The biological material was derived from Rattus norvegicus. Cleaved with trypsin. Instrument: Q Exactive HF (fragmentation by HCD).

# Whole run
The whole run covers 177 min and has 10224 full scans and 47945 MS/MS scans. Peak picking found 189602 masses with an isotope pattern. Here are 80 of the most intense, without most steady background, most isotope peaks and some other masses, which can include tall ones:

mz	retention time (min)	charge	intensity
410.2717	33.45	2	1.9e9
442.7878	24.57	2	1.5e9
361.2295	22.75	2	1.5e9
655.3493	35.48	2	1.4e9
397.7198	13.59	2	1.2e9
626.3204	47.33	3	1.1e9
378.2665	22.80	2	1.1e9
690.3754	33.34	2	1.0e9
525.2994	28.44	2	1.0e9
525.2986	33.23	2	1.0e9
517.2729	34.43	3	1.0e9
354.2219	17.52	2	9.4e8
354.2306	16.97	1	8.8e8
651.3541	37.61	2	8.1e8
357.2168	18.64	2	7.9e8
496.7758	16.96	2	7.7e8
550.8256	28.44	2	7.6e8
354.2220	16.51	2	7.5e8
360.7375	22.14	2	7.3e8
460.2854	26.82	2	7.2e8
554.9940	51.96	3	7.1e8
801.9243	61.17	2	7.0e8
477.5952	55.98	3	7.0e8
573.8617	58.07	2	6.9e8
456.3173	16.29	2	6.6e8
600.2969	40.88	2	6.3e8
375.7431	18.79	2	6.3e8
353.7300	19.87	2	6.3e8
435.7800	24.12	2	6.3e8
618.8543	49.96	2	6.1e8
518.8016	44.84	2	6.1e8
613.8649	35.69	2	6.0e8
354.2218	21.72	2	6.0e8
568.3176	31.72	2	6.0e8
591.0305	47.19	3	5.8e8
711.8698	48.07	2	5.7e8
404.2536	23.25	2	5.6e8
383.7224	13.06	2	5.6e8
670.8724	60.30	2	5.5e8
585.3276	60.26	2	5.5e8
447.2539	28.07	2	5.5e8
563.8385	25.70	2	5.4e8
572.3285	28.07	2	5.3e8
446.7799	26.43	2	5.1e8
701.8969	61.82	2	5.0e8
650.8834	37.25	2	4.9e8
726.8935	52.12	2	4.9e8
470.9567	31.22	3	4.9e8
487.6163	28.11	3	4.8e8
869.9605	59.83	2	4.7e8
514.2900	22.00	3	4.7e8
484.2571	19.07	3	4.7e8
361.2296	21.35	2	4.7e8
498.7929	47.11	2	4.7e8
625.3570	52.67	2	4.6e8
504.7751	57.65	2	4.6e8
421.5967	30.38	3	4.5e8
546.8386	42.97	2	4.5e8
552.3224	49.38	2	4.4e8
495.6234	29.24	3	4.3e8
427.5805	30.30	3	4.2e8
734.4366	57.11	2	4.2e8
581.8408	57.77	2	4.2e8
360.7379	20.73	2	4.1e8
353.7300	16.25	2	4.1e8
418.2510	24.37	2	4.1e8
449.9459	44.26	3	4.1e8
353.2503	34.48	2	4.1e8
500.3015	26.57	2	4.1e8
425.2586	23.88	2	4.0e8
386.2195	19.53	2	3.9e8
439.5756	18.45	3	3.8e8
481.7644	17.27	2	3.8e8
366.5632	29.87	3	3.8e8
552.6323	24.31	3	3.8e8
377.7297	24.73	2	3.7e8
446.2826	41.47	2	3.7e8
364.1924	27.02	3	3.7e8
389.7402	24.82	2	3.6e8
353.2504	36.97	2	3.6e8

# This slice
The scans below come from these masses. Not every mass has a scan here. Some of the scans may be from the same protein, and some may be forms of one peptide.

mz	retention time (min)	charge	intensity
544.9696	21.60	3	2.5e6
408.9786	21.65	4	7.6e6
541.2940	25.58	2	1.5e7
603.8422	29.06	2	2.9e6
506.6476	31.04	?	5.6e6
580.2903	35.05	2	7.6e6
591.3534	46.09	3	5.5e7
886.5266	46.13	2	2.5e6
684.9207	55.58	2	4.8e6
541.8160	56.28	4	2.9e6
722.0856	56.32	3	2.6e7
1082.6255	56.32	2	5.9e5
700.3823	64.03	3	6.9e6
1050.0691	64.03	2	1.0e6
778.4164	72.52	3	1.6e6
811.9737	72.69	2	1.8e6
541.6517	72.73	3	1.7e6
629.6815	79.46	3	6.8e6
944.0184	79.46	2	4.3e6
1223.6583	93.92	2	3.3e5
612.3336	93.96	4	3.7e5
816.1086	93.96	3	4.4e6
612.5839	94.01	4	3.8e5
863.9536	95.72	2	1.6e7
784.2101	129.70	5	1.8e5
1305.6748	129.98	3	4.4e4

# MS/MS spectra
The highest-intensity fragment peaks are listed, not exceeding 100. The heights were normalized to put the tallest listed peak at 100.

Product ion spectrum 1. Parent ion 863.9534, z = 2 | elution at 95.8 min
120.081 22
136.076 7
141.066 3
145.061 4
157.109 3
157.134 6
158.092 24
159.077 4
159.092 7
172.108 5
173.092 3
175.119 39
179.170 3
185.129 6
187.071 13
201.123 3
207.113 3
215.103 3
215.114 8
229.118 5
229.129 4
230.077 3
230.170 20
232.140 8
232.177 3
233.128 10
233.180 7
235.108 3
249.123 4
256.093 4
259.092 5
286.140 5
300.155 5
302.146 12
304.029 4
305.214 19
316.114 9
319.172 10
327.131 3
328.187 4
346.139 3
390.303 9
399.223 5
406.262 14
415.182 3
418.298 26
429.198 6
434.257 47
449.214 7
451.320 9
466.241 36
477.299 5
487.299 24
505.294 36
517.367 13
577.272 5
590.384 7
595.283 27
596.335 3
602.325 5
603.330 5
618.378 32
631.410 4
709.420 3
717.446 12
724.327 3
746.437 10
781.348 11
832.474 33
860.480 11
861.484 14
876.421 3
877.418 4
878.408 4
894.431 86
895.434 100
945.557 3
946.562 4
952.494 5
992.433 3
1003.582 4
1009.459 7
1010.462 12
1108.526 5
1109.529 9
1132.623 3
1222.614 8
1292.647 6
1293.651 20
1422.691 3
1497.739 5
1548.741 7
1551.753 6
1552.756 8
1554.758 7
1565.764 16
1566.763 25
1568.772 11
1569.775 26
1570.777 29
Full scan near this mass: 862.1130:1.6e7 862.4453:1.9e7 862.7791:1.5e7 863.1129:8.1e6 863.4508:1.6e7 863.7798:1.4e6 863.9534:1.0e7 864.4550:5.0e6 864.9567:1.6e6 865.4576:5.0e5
Fragment ions:
m/z 120.08: imm. F
m/z 145.06: internal-SG
m/z 157.11: y1-H2O
m/z 157.13: internal-AL-CO
m/z 158.09: y1-NH3
m/z 159.08: internal-GE-CO
m/z 175.12: y1
m/z 185.13: internal-AL
m/z 187.07: internal-GE
m/z 201.12: internal-DL-CO
m/z 207.11: internal-FS-CO
m/z 215.10: internal-VD
m/z 215.11: y2-NH3
m/z 229.12: internal-DL
m/z 232.14: y2
m/z 235.11: internal-FS
m/z 259.09: internal-EE
m/z 286.14: internal-DLG
m/z 300.16: internal-LGE
m/z 302.15: y3-NH3
m/z 305.21: whole tag
m/z 316.11: internal-GEE
m/z 319.17: y3
m/z 328.19: internal-LVD
m/z 399.22: internal-ALVD
m/z 406.26: a1
m/z 415.18: internal-DLGE
m/z 429.20: internal-LGEE
m/z 434.26: b1
m/z 449.21: y4-NH3
m/z 466.24: y4
m/z 477.30: a2
m/z 505.29: b2
m/z 577.27: y5-H2O
m/z 590.38: a3
m/z 595.28: y5
m/z 618.38: b3
m/z 717.45: b4
m/z 724.33: y6
m/z 781.35: y7
m/z 832.47: b5
m/z 876.42: y8-H2O
m/z 877.42: y8-H2O M+1
m/z 894.43: y8
m/z 895.43: y8 M+1
m/z 945.56: b6
m/z 946.56: b6 M+1
m/z 992.43: y9-NH3
m/z 1009.46: y9
m/z 1010.46: y9 M+1
m/z 1108.53: y10
m/z 1109.53: y10 M+1
m/z 1292.65: y12
m/z 1293.65: y12 M+1
Candidate: (tmtpro)-EALVDLGEEFSGR at M+1
Estimated probability: 99%
Protein: Cytochrome P450 2C11 (Cyp2c11, P08683)

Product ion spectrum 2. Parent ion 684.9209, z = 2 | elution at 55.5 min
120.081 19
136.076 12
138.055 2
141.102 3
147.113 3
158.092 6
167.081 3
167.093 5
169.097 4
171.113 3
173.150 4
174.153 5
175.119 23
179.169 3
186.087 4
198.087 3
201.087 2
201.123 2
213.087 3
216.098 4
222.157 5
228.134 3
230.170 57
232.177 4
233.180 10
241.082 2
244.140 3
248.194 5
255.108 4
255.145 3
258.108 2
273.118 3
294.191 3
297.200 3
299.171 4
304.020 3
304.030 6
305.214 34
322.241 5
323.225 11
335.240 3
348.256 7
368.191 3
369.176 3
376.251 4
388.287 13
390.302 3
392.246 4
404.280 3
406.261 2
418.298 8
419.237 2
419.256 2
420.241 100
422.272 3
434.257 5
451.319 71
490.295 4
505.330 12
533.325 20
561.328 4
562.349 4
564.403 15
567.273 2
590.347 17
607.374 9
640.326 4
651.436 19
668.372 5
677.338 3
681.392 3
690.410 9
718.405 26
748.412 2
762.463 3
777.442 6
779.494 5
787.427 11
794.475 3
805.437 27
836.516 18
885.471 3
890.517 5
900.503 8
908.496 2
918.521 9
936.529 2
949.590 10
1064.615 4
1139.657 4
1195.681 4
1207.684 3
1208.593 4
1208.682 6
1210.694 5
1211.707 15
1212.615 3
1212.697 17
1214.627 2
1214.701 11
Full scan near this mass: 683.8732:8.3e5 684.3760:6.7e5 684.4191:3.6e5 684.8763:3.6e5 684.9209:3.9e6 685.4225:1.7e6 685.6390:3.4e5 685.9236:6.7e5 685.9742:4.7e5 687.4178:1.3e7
Fragment ions:
m/z 158.09: internal-GQ-CO
m/z 171.11: internal-IG
m/z 186.09: internal-GQ
m/z 198.09: internal-QS-H2O
m/z 201.12: internal-SI
m/z 216.10: internal-QS
m/z 255.11: internal-GQS-H2O
m/z 273.12: internal-GQS
m/z 299.17: internal-IGQ
m/z 305.21: whole tag
m/z 392.25: a1
m/z 420.24: b1
m/z 451.32: y1
m/z 505.33: a2
m/z 533.33: b2
m/z 562.35: a3
m/z 564.40: y2
m/z 590.35: b3
m/z 651.44: y3
m/z 690.41: a4
m/z 718.41: b4
m/z 762.46: y4-NH3
m/z 777.44: a5
m/z 779.49: y4
m/z 787.43: b5-H2O
m/z 805.44: b5
m/z 836.52: y5
m/z 900.50: b6-H2O
m/z 918.52: b6
Candidate: (tmtpro)-DIGQSIK(tmtpro)
Estimated probability: 99%
Protein: Cytochrome P450 2C11 (Cyp2c11, P08683)

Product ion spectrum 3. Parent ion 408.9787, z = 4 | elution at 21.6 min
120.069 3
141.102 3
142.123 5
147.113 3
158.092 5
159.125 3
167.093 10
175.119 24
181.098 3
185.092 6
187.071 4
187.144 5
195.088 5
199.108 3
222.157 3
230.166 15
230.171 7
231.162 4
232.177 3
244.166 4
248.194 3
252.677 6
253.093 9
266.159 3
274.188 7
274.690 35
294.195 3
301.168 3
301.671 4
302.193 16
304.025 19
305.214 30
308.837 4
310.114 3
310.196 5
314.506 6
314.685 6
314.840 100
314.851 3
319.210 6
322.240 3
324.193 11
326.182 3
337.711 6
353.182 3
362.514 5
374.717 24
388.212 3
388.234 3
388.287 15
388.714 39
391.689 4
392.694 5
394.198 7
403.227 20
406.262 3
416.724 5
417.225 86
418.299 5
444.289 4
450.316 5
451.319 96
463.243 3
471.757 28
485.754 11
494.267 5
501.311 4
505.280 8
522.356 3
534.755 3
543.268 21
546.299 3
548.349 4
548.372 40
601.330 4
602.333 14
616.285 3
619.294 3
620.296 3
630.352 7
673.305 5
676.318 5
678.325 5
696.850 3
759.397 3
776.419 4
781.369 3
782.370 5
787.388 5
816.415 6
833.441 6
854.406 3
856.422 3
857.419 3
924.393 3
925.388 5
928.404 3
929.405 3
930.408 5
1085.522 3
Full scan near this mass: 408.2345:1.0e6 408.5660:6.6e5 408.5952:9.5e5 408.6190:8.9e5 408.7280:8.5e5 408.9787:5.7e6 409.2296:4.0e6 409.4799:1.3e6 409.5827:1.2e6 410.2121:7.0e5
Fragment ions:
m/z 231.16: b1++
m/z 274.69: y2++
m/z 305.21: whole tag
m/z 310.11: internal-GHD
m/z 324.19: b3++
m/z 362.51: b7+++
m/z 388.71: b4++
m/z 417.23: b5++
m/z 451.32: y1
m/z 485.75: b6++
m/z 501.31: b2-NH3
m/z 534.76: b7-NH3++
m/z 543.27: b7++
m/z 548.37: y2
m/z 630.35: b3-NH3
m/z 759.40: b4-NH3
m/z 776.42: b4
m/z 816.42: b5-NH3
m/z 833.44: b5
m/z 1085.52: b7
Candidate: (tmtpro)-RGEEGHDPK(tmtpro)
Estimated probability: 99%
Protein: Heterogeneous nuclear ribonucleoprotein A3 (Hnrnpa3, Q6URK4)

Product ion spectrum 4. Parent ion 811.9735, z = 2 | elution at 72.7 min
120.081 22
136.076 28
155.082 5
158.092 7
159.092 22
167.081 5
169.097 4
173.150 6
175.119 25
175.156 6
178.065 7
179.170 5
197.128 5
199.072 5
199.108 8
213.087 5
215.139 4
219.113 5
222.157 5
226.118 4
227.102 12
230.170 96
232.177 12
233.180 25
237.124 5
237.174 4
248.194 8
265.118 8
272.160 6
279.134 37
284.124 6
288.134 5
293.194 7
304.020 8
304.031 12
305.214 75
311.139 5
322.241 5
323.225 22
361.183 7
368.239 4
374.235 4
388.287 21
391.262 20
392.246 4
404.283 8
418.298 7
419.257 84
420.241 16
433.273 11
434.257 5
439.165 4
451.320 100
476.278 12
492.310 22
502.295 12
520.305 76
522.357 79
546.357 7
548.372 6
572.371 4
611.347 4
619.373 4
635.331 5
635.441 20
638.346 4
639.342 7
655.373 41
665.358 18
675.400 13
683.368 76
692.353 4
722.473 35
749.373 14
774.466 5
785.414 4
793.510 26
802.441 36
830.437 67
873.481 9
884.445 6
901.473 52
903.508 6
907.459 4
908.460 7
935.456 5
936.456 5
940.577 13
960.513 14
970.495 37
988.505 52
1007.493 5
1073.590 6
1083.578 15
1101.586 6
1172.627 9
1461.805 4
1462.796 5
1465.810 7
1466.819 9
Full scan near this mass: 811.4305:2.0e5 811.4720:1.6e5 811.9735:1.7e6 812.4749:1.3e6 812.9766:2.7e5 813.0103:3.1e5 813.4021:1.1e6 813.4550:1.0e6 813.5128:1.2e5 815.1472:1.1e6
Fragment ions:
m/z 120.08: imm. F
m/z 136.08: imm. Y
m/z 219.11: internal-FA
m/z 237.12: internal-TY-CO
m/z 265.12: internal-TY
m/z 272.16: internal-ASI
m/z 305.21: whole tag
m/z 311.14: internal-YF
m/z 391.26: a1
m/z 419.26: b1
m/z 451.32: y1
m/z 492.31: a2
m/z 502.30: b2-H2O
m/z 520.31: b2
m/z 522.36: y2
m/z 635.44: y3
m/z 655.37: a3
m/z 665.36: b3-H2O
m/z 683.37: b3
m/z 722.47: y4
m/z 793.51: y5
m/z 802.44: a4
m/z 830.44: b4
m/z 873.48: a5
m/z 884.45: b5-NH3
m/z 901.47: b5
m/z 940.58: y6
m/z 960.51: a6
m/z 970.50: b6-H2O
m/z 988.51: b6
m/z 1073.59: a7
m/z 1083.58: b7-H2O
m/z 1101.59: b7
m/z 1172.63: b8
Candidate: (tmtpro)-NTYFASIAK(tmtpro)
Estimated probability: 99%
Protein: Medium-chain specific acyl-CoA dehydrogenase, mitochondrial (Acadm, P08503)

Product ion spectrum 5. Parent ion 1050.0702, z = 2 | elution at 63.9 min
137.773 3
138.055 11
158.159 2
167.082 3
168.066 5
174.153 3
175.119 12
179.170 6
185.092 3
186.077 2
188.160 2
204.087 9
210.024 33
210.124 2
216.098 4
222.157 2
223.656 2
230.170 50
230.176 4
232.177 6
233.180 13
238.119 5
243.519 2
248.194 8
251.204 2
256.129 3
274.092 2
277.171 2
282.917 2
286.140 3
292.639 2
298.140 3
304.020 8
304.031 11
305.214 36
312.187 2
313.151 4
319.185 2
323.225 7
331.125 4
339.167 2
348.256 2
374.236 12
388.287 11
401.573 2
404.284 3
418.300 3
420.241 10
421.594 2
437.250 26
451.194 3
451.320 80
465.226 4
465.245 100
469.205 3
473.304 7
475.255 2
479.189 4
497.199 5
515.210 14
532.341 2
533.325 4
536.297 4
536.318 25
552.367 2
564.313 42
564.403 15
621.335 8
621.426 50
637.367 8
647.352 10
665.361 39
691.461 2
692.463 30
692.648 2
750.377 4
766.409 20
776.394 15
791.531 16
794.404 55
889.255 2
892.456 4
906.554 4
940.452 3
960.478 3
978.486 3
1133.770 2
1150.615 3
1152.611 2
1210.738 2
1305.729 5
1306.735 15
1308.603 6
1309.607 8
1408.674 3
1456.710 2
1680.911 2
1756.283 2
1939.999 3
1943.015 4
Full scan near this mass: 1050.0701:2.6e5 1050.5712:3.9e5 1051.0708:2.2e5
Fragment ions:
m/z 167.08: internal-PS-H2O
m/z 185.09: internal-PS
m/z 216.10: internal-SAG
m/z 238.12: internal-PSA-H2O
m/z 256.13: internal-PSA
m/z 286.14: internal-DVA
m/z 305.21: whole tag
m/z 313.15: internal-PSAG
m/z 331.13: internal-AGSD
m/z 437.25: a1
m/z 451.32: y1
m/z 465.25: b1
m/z 515.21: internal-PSAGSD
m/z 536.32: a2
m/z 564.31: b2
m/z 564.40: y2
m/z 621.43: y3
m/z 637.37: a3
m/z 647.35: b3-H2O
m/z 665.36: b3
m/z 692.46: y4
m/z 766.41: a4
m/z 776.39: b4-H2O
m/z 791.53: y5
m/z 794.40: b4
m/z 906.55: y6
m/z 960.48: b6-H2O
m/z 978.49: b6
m/z 1305.73: y11
m/z 1308.60: b10
m/z 1309.61: b10 M+1
Candidate: (tmtpro)-C(cam)VTEPSAGSDVAGIK(tmtpro)
Estimated probability: 99%
Protein: Medium-chain specific acyl-CoA dehydrogenase, mitochondrial (Acadm, P08503)

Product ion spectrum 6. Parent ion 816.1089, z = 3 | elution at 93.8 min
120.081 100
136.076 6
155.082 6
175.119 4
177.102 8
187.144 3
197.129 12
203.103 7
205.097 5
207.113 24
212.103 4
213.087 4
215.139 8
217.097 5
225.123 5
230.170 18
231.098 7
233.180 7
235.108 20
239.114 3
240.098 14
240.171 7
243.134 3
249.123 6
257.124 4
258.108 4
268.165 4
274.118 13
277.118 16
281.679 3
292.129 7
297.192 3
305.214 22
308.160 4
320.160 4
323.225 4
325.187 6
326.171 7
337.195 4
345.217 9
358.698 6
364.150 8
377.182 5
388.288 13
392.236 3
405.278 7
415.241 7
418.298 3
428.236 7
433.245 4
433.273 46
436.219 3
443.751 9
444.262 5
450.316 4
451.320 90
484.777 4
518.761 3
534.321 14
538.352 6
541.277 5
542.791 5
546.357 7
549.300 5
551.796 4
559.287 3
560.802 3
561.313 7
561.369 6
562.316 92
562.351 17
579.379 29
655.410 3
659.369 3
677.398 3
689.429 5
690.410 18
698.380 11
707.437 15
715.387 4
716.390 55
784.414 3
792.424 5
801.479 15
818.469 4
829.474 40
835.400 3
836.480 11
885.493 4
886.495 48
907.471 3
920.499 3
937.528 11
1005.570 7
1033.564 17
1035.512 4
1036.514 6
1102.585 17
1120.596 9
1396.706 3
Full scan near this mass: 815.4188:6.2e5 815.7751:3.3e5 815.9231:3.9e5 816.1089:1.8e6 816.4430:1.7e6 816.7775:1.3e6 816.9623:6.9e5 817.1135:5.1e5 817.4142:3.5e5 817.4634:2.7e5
Fragment ions:
m/z 120.08: imm. F
m/z 155.08: internal-PG
m/z 177.10: internal-GF-CO
m/z 187.14: internal-LT-CO
m/z 197.13: internal-LT-H2O
m/z 203.10: internal-TE-CO
m/z 205.10: internal-GF
m/z 207.11: internal-FS-CO
m/z 213.09: internal-TE-H2O
m/z 215.14: internal-LT
m/z 217.10: internal-FS-H2O
m/z 225.12: internal-EL-H2O
m/z 231.10: internal-TE
m/z 235.11: internal-FS
m/z 240.10: internal-EQ-H2O
m/z 243.13: internal-EL
m/z 249.12: internal-FE-CO
m/z 257.12: internal-QQ
m/z 258.11: internal-EQ
m/z 268.17: internal-PGL
m/z 274.12: internal-GFS-H2O
m/z 277.12: internal-FE
m/z 281.68: y2-NH3++
m/z 292.13: internal-GFS
m/z 305.21: whole tag
m/z 325.19: internal-PGLG
m/z 364.15: internal-SFE
m/z 405.28: a1
m/z 433.27: b1
m/z 451.32: y1
m/z 534.32: a2
m/z 559.29: internal-PGLGFS
m/z 561.37: y2-H2O
m/z 562.32: b2
m/z 562.35: y2-NH3
m/z 579.38: y2
m/z 659.37: b3
m/z 689.43: y3-H2O
m/z 690.41: y3-NH3
m/z 698.38: b4-H2O
m/z 707.44: y3
m/z 716.39: b4
m/z 801.48: a5
m/z 818.47: y4-H2O
m/z 829.47: b5
m/z 836.48: y4
m/z 886.50: b6
m/z 920.50: y5-NH3
m/z 937.53: y5
m/z 1005.57: a7
m/z 1033.56: b7
m/z 1102.59: b8-H2O
m/z 1120.60: b8
m/z 1396.71: b10
Candidate: (tmtpro)-QEPGLGFSFELTEQQK(tmtpro)
Estimated probability: 99%
Protein: Medium-chain specific acyl-CoA dehydrogenase, mitochondrial (Acadm, P08503)

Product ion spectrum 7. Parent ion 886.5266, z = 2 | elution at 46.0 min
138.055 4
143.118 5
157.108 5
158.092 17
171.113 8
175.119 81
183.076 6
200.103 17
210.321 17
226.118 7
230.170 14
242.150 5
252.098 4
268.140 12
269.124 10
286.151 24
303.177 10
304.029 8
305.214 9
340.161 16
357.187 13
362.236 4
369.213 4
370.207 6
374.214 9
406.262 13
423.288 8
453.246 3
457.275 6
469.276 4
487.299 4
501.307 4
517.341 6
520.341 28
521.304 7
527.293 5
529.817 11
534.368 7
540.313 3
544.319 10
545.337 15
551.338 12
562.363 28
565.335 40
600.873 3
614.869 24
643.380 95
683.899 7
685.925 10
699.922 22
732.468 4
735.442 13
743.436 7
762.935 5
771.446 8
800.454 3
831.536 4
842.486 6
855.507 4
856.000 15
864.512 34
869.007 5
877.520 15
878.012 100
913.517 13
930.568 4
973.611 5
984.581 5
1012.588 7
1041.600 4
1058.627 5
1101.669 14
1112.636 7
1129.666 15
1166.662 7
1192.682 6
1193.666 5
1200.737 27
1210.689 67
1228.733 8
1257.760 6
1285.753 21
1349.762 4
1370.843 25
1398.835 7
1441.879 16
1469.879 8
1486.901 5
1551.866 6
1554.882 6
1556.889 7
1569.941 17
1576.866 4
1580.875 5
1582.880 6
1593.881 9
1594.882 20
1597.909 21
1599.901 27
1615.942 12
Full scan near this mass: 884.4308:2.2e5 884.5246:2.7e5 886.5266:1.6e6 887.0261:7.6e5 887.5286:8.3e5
Fragment ions:
m/z 143.12: internal-VA-CO
m/z 157.11: y1-H2O
m/z 158.09: y1-NH3
m/z 171.11: internal-VA
m/z 175.12: y1
m/z 200.10: internal-AQ
m/z 242.15: internal-VAA
m/z 286.15: y2-NH3
m/z 303.18: y2
m/z 305.21: whole tag
m/z 357.19: y3-NH3
m/z 369.21: internal-PTVA
m/z 370.21: internal-GLAQ
m/z 374.21: y3
m/z 406.26: b1
m/z 487.30: y4
m/z 501.31: b7++
m/z 521.30: b8-NH3++
m/z 527.29: y5-NH3
m/z 529.82: b8++
m/z 534.37: a2
m/z 544.32: y5
m/z 545.34: b2-NH3
m/z 562.36: b2
m/z 565.34: b9++
m/z 614.87: b10++
m/z 683.90: y14++
m/z 699.92: b12++
m/z 735.44: b13++
m/z 743.44: b4-NH3
m/z 771.45: y8
m/z 842.49: y9
m/z 877.52: p-H2O++
m/z 878.01: p-NH3++
m/z 913.52: y10
m/z 930.57: b6
m/z 984.58: b7-NH3
m/z 1012.59: y11
m/z 1041.60: b8-NH3
m/z 1058.63: b8
m/z 1101.67: a9
m/z 1112.64: b9-NH3
m/z 1129.67: b9
m/z 1192.68: y13-H2O
m/z 1193.67: y13-NH3
m/z 1200.74: a10
m/z 1210.69: y13
m/z 1228.73: b10
m/z 1257.76: a11
m/z 1285.75: b11
m/z 1349.76: y14-NH3
m/z 1370.84: a12
m/z 1398.84: b12
m/z 1441.88: a13
m/z 1469.88: b13
Candidate: (tmtpro)-TRPTVAAGAVGLAQR
Estimated probability: 99%
Protein: Medium-chain specific acyl-CoA dehydrogenase, mitochondrial (Acadm, P08503)

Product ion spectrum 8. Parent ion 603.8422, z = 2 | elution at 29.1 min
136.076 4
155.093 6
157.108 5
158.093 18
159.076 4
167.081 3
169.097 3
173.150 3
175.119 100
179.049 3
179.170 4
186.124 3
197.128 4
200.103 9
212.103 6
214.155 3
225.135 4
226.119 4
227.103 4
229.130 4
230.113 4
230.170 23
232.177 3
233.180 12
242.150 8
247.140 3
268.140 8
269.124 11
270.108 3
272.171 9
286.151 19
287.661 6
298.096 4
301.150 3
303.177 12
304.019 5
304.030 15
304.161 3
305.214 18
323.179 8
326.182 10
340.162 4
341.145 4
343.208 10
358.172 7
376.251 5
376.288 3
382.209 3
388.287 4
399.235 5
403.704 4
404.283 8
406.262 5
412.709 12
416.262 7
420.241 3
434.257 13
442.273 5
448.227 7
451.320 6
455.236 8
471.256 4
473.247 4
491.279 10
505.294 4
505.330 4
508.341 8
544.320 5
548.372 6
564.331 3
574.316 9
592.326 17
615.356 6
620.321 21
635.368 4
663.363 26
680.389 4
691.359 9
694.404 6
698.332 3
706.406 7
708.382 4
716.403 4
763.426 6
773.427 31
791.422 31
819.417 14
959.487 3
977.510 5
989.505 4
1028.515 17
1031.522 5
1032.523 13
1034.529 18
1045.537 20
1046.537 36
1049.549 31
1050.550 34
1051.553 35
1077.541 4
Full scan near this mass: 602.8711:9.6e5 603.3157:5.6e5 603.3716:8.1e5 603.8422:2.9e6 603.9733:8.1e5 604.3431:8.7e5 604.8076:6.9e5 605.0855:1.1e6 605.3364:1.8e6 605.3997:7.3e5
Fragment ions:
m/z 157.11: y1-H2O
m/z 158.09: y1-NH3
m/z 175.12: y1
m/z 212.10: internal-GTA-H2O
m/z 230.11: internal-GTA
m/z 286.15: y2-NH3
m/z 301.15: internal-TAQ
m/z 303.18: y2
m/z 305.21: whole tag
m/z 358.17: internal-GTAQ
m/z 399.24: y3-NH3
m/z 406.26: a1
m/z 416.26: y3
m/z 434.26: b1
m/z 491.28: b2
m/z 544.32: y4
m/z 564.33: a3
m/z 574.32: b3-H2O
m/z 592.33: b3
m/z 615.36: y5
m/z 635.37: a4
m/z 663.36: b4
m/z 716.40: y6
m/z 763.43: a5
m/z 773.43: y7
m/z 791.42: b5
Candidate: (tmtpro)-EGTAQIQR
Estimated probability: 99%
Protein: Medium-chain specific acyl-CoA dehydrogenase, mitochondrial (Acadm, P08503)

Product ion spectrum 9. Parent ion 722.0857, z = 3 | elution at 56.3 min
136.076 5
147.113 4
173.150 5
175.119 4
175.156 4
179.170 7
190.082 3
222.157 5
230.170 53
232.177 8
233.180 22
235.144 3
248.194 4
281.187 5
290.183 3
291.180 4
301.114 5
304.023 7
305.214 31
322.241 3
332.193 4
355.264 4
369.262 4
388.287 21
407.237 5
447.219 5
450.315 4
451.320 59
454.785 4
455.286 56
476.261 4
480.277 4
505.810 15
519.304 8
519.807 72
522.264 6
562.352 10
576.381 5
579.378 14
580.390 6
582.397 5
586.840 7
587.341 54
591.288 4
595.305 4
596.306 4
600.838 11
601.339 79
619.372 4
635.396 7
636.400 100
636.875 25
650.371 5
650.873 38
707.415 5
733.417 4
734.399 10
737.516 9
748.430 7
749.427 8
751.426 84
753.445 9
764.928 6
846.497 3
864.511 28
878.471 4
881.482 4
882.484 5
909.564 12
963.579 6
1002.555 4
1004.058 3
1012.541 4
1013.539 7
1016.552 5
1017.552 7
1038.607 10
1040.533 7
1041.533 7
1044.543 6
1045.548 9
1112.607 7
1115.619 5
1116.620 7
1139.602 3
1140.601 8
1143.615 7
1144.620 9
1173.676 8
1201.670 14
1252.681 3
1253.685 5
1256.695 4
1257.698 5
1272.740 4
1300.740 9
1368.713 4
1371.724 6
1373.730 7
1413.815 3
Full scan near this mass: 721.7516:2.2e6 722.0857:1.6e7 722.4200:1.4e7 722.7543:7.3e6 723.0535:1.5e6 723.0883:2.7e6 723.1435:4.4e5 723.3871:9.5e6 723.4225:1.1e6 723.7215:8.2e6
Fragment ions:
m/z 136.08: imm. Y
m/z 301.11: internal-N(deam)GQ
m/z 305.21: whole tag
m/z 369.26: b1++
m/z 451.32: y1
m/z 455.29: b3++
m/z 519.81: b4++
m/z 562.35: y2-NH3
m/z 579.38: y2
m/z 601.34: b5++
m/z 619.37: y3-NH3
m/z 636.40: y3
m/z 650.87: b6++
m/z 707.42: b7++
m/z 733.42: y4-H2O
m/z 734.40: y4-NH3
m/z 737.52: b1
m/z 751.43: y4
m/z 764.93: b8++
m/z 864.51: y5
m/z 909.56: b3
m/z 963.58: y6
m/z 1038.61: b4
m/z 1173.68: a5
m/z 1201.67: b5
m/z 1272.74: a6
m/z 1300.74: b6
m/z 1413.82: b7
Candidate: (tmtpro)-K(tmtpro)GDEYVIN(deam)GQK(tmtpro)
Estimated probability: 99%
Protein: Medium-chain specific acyl-CoA dehydrogenase, mitochondrial (Acadm, P08503)

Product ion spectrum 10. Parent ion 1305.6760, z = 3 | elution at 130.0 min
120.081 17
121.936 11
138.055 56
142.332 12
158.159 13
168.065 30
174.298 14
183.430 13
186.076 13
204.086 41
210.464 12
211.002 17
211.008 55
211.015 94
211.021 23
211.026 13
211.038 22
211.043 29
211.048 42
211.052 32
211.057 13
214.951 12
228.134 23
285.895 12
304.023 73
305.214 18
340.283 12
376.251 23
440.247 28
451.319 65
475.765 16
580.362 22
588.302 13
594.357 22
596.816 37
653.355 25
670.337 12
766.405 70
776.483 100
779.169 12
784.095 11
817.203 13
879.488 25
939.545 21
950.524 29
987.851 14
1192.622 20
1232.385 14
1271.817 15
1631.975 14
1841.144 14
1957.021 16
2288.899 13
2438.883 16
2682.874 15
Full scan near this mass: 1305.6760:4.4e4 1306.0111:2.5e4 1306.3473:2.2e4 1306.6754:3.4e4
Fragment ions:
m/z 120.08: imm. F
m/z 305.21: whole tag
m/z 376.25: b1
m/z 451.32: y1
m/z 580.36: y2
m/z 594.36: b3
m/z 766.41: b5
m/z 776.48: y4
m/z 879.49: b6
m/z 939.55: y5
m/z 950.52: b7
m/z 1192.62: b9
Candidate: (tmtpro)-AFAGDIANQLATDAVQIFGGYGFNTEYPVEK(tmtpro)
Estimated probability: 90%
Protein: Medium-chain specific acyl-CoA dehydrogenase, mitochondrial (Acadm, P08503)

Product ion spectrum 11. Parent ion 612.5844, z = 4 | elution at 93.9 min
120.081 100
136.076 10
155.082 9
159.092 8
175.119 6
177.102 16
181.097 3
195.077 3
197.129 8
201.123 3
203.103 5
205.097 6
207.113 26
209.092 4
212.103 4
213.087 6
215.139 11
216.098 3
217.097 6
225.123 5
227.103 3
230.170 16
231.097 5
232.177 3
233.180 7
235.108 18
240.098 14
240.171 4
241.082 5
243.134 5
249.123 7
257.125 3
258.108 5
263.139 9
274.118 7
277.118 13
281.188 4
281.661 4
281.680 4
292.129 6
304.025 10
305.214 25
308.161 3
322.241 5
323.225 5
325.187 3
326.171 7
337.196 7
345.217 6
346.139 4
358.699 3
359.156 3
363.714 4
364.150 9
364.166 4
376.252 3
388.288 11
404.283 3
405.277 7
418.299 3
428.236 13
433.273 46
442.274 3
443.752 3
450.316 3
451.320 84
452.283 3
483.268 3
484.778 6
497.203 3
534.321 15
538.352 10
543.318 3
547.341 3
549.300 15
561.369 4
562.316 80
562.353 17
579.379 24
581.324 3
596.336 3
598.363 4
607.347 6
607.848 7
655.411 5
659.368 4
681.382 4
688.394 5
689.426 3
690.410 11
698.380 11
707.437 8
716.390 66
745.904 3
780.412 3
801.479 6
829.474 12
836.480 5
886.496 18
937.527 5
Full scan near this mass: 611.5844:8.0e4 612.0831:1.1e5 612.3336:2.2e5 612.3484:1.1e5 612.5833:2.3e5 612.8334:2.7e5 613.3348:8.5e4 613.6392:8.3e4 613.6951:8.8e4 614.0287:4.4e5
Fragment ions:
m/z 120.08: imm. F
m/z 155.08: internal-PG
m/z 177.10: internal-GF-CO
m/z 197.13: internal-LT-H2O
m/z 203.10: internal-TE-CO
m/z 205.10: internal-GF
m/z 207.11: internal-FS-CO
m/z 209.09: internal-EP-H2O
m/z 213.09: internal-TE-H2O
m/z 215.14: internal-LT
m/z 217.10: internal-FS-H2O
m/z 225.12: internal-EL-H2O
m/z 227.10: internal-EP
m/z 231.10: internal-TE
m/z 235.11: internal-FS
m/z 240.10: internal-EQ-H2O
m/z 243.13: internal-EL
m/z 249.12: internal-FE-CO
m/z 257.13: internal-QQ
m/z 258.11: internal-EQ
m/z 274.12: internal-GFS-H2O
m/z 277.12: internal-FE
m/z 281.68: y2-NH3++
m/z 292.13: internal-GFS
m/z 305.21: whole tag
m/z 325.19: internal-PGLG
m/z 346.14: internal-SFE-H2O
m/z 359.16: internal-TEQ
m/z 364.15: internal-SFE
m/z 405.28: a1
m/z 433.27: b1
m/z 451.32: y1
m/z 534.32: a2
m/z 561.37: y2-H2O
m/z 562.32: b2
m/z 562.35: y2-NH3
m/z 579.38: y2
m/z 581.32: y7-H2O++
m/z 659.37: b3
m/z 688.39: a4
m/z 689.43: y3-H2O
m/z 690.41: y3-NH3
m/z 698.38: b4-H2O
m/z 707.44: y3
m/z 716.39: b4
m/z 801.48: a5
m/z 829.47: b5
m/z 836.48: y4
m/z 886.50: b6
m/z 937.53: y5
Candidate: (tmtpro)-QEPGLGFSFELTEQQK(tmtpro) at M+1
Estimated probability: 99%
Protein: Medium-chain specific acyl-CoA dehydrogenase, mitochondrial (Acadm, P08503)

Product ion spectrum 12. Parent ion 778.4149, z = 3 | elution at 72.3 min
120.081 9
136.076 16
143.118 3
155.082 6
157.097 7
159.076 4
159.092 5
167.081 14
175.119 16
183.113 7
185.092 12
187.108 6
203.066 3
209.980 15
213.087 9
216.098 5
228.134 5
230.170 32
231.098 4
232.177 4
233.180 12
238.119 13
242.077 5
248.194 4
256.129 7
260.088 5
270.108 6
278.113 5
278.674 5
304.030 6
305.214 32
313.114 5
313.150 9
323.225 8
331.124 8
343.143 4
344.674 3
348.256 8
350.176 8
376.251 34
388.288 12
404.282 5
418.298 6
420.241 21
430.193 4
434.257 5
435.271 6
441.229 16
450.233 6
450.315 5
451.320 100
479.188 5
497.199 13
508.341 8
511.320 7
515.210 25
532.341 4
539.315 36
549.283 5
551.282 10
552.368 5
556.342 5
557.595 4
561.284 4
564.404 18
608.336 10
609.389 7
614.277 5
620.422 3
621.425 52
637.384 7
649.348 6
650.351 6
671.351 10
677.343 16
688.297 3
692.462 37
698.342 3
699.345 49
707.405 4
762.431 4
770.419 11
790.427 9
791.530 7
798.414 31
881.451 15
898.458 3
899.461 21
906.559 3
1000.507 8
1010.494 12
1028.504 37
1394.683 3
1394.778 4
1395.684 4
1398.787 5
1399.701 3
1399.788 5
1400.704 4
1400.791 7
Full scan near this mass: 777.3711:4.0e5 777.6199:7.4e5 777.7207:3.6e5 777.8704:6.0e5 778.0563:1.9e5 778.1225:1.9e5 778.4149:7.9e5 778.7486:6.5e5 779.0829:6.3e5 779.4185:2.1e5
Against scan 5, this peptide measures about 234.10 Da heavier. Shared peaks include scan 5's y1, y2, y3, y4, y5 and y6. Shifted by that mass: scan 5's b1 to 699.35 (b3 here), b2 to 798.41 (b4 here), b3 to 899.46 (b5 here), b4 to 1028.50 (b6 here).
Fragment ions:
m/z 136.08: imm. Y
m/z 157.10: internal-PS-CO
m/z 159.08: internal-SA
m/z 167.08: internal-PS-H2O
m/z 185.09: internal-PS
m/z 203.07: internal-SD
m/z 213.09: internal-TE-H2O
m/z 216.10: internal-SAG
m/z 228.13: internal-VAG
m/z 231.10: internal-TE
m/z 238.12: internal-PSA-H2O
m/z 242.08: internal-GSD-H2O
m/z 256.13: internal-PSA
m/z 260.09: internal-GSD
m/z 305.21: whole tag
m/z 313.15: internal-PSAG
m/z 331.12: internal-AGSD
m/z 348.26: a1
m/z 376.25: b1
m/z 451.32: y1
m/z 511.32: a2
m/z 515.21: internal-PSAGSD
m/z 539.32: b2
m/z 564.40: y2
m/z 621.43: y3
m/z 671.35: a3
m/z 692.46: y4
m/z 699.35: b3
m/z 770.42: a4
m/z 791.53: y5
m/z 798.41: b4
m/z 881.45: b5-H2O
m/z 899.46: b5
m/z 906.56: y6
m/z 1000.51: a6
m/z 1010.49: b6-H2O
m/z 1028.50: b6
Candidate: (tmtpro)-AYC(cam)VTEPSAGSDVAGIK(tmtpro)
Estimated probability: 99%
Protein: Medium-chain specific acyl-CoA dehydrogenase, mitochondrial (Acadm, P08503)

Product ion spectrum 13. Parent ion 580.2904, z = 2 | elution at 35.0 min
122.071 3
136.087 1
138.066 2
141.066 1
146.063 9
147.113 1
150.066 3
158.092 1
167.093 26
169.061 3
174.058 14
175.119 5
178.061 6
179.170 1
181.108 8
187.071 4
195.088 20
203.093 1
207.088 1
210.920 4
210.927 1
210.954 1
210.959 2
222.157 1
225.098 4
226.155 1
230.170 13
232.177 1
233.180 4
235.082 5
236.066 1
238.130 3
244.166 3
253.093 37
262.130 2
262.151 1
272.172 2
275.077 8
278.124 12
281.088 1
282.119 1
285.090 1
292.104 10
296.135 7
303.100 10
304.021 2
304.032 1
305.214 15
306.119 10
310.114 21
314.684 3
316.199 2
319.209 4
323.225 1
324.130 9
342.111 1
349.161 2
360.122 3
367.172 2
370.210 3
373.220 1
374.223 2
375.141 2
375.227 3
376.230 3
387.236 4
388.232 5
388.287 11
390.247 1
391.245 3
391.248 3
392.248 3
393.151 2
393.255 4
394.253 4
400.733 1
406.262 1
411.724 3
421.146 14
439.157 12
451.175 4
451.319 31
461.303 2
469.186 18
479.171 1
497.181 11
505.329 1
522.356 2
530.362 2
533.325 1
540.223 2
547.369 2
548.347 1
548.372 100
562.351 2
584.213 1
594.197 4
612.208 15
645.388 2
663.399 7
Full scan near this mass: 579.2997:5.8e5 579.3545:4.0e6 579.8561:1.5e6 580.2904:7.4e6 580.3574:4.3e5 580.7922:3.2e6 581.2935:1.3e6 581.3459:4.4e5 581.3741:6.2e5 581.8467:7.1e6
Fragment ions:
m/z 146.06: a1
m/z 174.06: b1
m/z 285.09: b2-H2O
m/z 303.10: b2
m/z 305.21: whole tag
m/z 306.12: internal-EGH-H2O
m/z 310.11: internal-GHD
m/z 324.13: internal-EGH
m/z 342.11: b3-H2O
m/z 360.12: b3
m/z 400.73: y4++
m/z 439.16: internal-EGHD
m/z 451.32: y1
m/z 469.19: a4
m/z 479.17: b4-H2O
m/z 497.18: b4
m/z 530.36: y2-H2O
m/z 548.37: y2
m/z 584.21: a5
m/z 594.20: b5-H2O
m/z 612.21: b5
m/z 645.39: y3-H2O
m/z 663.40: y3
Candidate: (ac)-MEGHDPK(tmtpro)
Estimated probability: 99%
Protein: a variant or close relative of Heterogeneous nuclear ribonucleoprotein A3 (Hnrnpa3, Q6URK4)

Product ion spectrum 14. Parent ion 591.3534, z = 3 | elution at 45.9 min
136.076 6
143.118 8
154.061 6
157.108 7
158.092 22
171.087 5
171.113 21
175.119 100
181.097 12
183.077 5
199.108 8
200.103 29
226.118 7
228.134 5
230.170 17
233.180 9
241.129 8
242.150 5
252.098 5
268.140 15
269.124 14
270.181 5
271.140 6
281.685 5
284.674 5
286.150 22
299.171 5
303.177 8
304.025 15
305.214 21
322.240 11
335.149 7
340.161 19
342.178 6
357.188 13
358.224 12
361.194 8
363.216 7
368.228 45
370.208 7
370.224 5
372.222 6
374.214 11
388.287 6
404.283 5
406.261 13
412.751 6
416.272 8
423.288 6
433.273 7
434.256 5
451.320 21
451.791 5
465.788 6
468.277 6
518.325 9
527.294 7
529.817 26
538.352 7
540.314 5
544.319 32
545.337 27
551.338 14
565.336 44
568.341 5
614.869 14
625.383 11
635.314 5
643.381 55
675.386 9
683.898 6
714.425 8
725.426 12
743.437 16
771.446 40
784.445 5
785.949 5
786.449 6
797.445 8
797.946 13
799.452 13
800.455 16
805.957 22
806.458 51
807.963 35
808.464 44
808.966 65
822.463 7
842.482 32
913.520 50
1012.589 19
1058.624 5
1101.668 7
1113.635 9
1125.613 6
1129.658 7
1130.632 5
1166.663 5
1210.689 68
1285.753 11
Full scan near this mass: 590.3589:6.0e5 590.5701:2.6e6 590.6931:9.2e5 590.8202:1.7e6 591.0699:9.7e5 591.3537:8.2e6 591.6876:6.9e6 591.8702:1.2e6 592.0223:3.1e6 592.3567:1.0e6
Same neutral mass as scan 7, at another charge and at about the same time. The peaks in common include scan 7's y3, y5, y8, y9, y10, y11, y13 and y14++.
Fragment ions:
m/z 143.12: internal-VA-CO
m/z 157.11: y1-H2O
m/z 158.09: y1-NH3
m/z 171.11: internal-VA
m/z 175.12: y1
m/z 181.10: internal-PT-H2O
m/z 199.11: internal-PT
m/z 200.10: internal-AQ
m/z 228.13: internal-GAV
m/z 242.15: internal-VAA
m/z 270.18: internal-VGL
m/z 271.14: internal-AAGA
m/z 281.69: b2++
m/z 286.15: y2-NH3
m/z 299.17: internal-VAAG
m/z 303.18: y2
m/z 305.21: whole tag
m/z 357.19: y3-NH3
m/z 370.21: internal-GLAQ
m/z 372.22: b4-NH3++
m/z 374.21: y3
m/z 406.26: b1
m/z 465.79: b6++
m/z 527.29: y5-NH3
m/z 529.82: b8++
m/z 544.32: y5
m/z 545.34: b2-NH3
m/z 565.34: b9++
m/z 614.87: b10++
m/z 675.39: y14-NH3++
m/z 683.90: y14++
m/z 714.43: y7
m/z 743.44: b4-NH3
m/z 771.45: y8
m/z 842.48: y9
m/z 913.52: y10
m/z 1012.59: y11
m/z 1058.62: b8
m/z 1101.67: a9
m/z 1113.64: y12
m/z 1129.66: b9
m/z 1210.69: y13
m/z 1285.75: b11
Candidate: (tmtpro)-TRPTVAAGAVGLAQR
Estimated probability: 99%
Protein: Medium-chain specific acyl-CoA dehydrogenase, mitochondrial (Acadm, P08503)

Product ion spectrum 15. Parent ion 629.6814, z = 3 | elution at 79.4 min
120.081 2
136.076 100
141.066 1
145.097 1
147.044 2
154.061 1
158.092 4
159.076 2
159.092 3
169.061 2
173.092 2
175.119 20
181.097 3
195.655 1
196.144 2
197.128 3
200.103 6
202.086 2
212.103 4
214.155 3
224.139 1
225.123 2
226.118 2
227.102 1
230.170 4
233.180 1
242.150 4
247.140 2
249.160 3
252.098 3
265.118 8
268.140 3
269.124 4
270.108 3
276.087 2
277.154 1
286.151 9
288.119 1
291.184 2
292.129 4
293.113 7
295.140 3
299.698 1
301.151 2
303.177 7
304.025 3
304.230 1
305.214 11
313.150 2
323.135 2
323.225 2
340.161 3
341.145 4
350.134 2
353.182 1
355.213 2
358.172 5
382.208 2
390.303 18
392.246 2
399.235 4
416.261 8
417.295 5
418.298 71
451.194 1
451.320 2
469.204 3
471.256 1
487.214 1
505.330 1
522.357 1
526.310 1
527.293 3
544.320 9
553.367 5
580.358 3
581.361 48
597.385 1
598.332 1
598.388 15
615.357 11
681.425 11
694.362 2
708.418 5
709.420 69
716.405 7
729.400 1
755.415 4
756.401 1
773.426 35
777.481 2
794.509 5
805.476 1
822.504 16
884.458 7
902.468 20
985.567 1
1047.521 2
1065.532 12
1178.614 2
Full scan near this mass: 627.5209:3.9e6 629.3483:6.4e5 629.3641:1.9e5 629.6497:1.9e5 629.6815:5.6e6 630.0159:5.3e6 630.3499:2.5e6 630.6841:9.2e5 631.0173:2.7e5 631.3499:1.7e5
Compared with scan 8, the neutral mass is about 680.35 Da heavier. Recurring here: scan 8's y1, y2, y3, y4, y5, y6 and y7.
Fragment ions:
m/z 136.08: imm. Y
m/z 141.07: internal-GT-H2O
m/z 145.10: internal-TA-CO
m/z 158.09: y1-NH3
m/z 159.08: internal-GT
m/z 173.09: internal-TA
m/z 175.12: y1
m/z 200.10: internal-AQ
m/z 214.16: internal-QI-CO
m/z 242.15: internal-QI
m/z 249.16: internal-IY-CO
m/z 265.12: internal-YE-CO
m/z 270.11: internal-EGT-H2O
m/z 277.15: internal-IY
m/z 286.15: y2-NH3
m/z 288.12: internal-EGT
m/z 292.13: internal-YQ
m/z 293.11: internal-YE
m/z 301.15: internal-TAQ
m/z 303.18: y2
m/z 305.21: whole tag
m/z 350.13: internal-YEG
m/z 358.17: internal-GTAQ
m/z 390.30: a1
m/z 399.24: y3-NH3
m/z 416.26: y3
m/z 418.30: b1
m/z 526.31: y4-H2O
m/z 527.29: y4-NH3
m/z 544.32: y4
m/z 553.37: a2
m/z 581.36: b2
m/z 598.33: y5-NH3
m/z 615.36: y5
m/z 681.43: a3
m/z 709.42: b3
m/z 716.41: y6
m/z 755.42: y7-H2O
m/z 756.40: y7-NH3
m/z 773.43: y7
m/z 794.51: a4
m/z 805.48: b4-NH3
m/z 822.50: b4
m/z 884.46: y8-H2O
m/z 902.47: y8
m/z 985.57: b5
m/z 1047.52: y9-H2O
m/z 1065.53: y9
m/z 1178.61: y10
Candidate: (tmtpro)-IYQIYEGTAQIQR
Estimated probability: 99%
Protein: Medium-chain specific acyl-CoA dehydrogenase, mitochondrial (Acadm, P08503)

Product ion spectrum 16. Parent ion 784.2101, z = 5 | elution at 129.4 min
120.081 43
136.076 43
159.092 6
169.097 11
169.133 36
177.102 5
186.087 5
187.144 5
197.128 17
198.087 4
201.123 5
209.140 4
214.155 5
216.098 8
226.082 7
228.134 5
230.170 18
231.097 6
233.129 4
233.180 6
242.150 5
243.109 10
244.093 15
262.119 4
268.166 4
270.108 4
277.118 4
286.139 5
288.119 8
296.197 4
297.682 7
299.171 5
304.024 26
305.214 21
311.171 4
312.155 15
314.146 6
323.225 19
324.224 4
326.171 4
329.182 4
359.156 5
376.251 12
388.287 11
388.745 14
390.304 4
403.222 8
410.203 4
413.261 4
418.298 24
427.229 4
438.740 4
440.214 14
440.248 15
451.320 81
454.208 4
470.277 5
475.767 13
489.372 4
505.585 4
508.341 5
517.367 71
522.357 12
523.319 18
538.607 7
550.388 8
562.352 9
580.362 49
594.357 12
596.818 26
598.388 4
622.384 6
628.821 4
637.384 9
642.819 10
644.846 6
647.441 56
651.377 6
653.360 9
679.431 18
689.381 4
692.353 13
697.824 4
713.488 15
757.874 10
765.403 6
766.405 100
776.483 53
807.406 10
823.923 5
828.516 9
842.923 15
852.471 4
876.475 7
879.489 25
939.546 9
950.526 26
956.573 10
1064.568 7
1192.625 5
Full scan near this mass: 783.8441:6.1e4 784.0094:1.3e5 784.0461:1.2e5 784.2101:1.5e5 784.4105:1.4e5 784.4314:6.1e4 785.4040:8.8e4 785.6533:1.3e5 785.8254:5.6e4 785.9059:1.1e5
Fragment ions:
m/z 120.08: imm. F
m/z 136.08: imm. Y
m/z 169.13: internal-PV-CO
m/z 186.09: internal-AN
m/z 197.13: internal-PV
m/z 198.09: internal-NT-H2O
m/z 214.16: internal-QL-CO
m/z 216.10: internal-NT
m/z 228.13: internal-VQ
m/z 231.10: internal-TE
m/z 242.15: internal-QL
m/z 243.11: internal-NQ
m/z 244.09: internal-AGD
m/z 262.12: internal-FN
m/z 270.11: internal-ATD-H2O
m/z 286.14: internal-GDI
m/z 288.12: internal-ATD
m/z 299.17: internal-IAN
m/z 305.21: whole tag
m/z 314.15: internal-ANQ
m/z 326.17: internal-PVE
m/z 359.16: internal-ATDA
m/z 376.25: b1
m/z 388.75: y4++
m/z 427.23: internal-IANQ
m/z 451.32: y1
m/z 470.28: y5++
m/z 523.32: b2
m/z 562.35: y2-H2O
m/z 580.36: y2
m/z 594.36: b3
m/z 651.38: b4
m/z 679.43: y3
m/z 766.41: b5
m/z 776.48: y4
m/z 879.49: b6
m/z 939.55: y5
m/z 950.53: b7
m/z 1064.57: b8
m/z 1192.63: b9
Candidate: (tmtpro)-AFAGDIANQLATDAVQIFGGYGFNTEYPVEK(tmtpro) at M+2
Estimated probability: 90%
Protein: Medium-chain specific acyl-CoA dehydrogenase, mitochondrial (Acadm, P08503)

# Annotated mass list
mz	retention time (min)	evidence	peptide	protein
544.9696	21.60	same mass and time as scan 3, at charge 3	(tmtpro)-RGEEGHDPK(tmtpro)	Hnrnpa3
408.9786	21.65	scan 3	(tmtpro)-RGEEGHDPK(tmtpro)	Hnrnpa3
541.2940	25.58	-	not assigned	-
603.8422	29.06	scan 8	(tmtpro)-EGTAQIQR	Acadm
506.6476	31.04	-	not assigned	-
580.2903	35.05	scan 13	(ac)-MEGHDPK(tmtpro)	a variant or close relative of Hnrnpa3
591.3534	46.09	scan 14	(tmtpro)-TRPTVAAGAVGLAQR	Acadm
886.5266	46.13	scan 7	(tmtpro)-TRPTVAAGAVGLAQR	Acadm
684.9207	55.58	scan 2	(tmtpro)-DIGQSIK(tmtpro)	Cyp2c11
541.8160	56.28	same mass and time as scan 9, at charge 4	(tmtpro)-K(tmtpro)GDEYVIN(deam)GQK(tmtpro)	Acadm
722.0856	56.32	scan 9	(tmtpro)-K(tmtpro)GDEYVIN(deam)GQK(tmtpro)	Acadm
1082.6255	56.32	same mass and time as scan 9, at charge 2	(tmtpro)-K(tmtpro)GDEYVIN(deam)GQK(tmtpro)	Acadm
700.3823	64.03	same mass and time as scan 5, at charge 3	(tmtpro)-C(cam)VTEPSAGSDVAGIK(tmtpro)	Acadm
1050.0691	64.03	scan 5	(tmtpro)-C(cam)VTEPSAGSDVAGIK(tmtpro)	Acadm
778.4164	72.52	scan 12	(tmtpro)-AYC(cam)VTEPSAGSDVAGIK(tmtpro)	Acadm
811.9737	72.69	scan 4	(tmtpro)-NTYFASIAK(tmtpro)	Acadm
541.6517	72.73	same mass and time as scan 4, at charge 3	(tmtpro)-NTYFASIAK(tmtpro)	Acadm
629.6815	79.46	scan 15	(tmtpro)-IYQIYEGTAQIQR	Acadm
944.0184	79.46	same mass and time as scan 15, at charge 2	(tmtpro)-IYQIYEGTAQIQR	Acadm
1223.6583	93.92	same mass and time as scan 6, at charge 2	(tmtpro)-QEPGLGFSFELTEQQK(tmtpro)	Acadm
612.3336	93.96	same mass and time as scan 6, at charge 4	(tmtpro)-QEPGLGFSFELTEQQK(tmtpro)	Acadm
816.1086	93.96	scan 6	(tmtpro)-QEPGLGFSFELTEQQK(tmtpro)	Acadm
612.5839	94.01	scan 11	(tmtpro)-QEPGLGFSFELTEQQK(tmtpro) at M+1	Acadm
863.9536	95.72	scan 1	(tmtpro)-EALVDLGEEFSGR at M+1	Cyp2c11
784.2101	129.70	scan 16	(tmtpro)-AFAGDIANQLATDAVQIFGGYGFNTEYPVEK(tmtpro) at M+2	Acadm
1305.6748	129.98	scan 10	(tmtpro)-AFAGDIANQLATDAVQIFGGYGFNTEYPVEK(tmtpro)	Acadm

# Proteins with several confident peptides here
- Scans 1 and 2: 2 peptides of Cytochrome P450 2C11 (Cyp2c11, P08683). These scans cover residues 49-55 and 85-97 of its 500 residues.
- Scans 3 and 13: 2 peptides of Heterogeneous nuclear ribonucleoprotein A3 (Hnrnpa3, Q6URK4) or of its close relatives.
- Scans 4, 5, 6, 7, 8, 9, 10, 11, 12, 14, 15 and 16: 9 peptides of Medium-chain specific acyl-CoA dehydrogenase, mitochondrial (Acadm, P08503). These scans cover residues 31-46, 157-173, 179-189, 280-294, 350-389 and 396-408 of its 421 residues.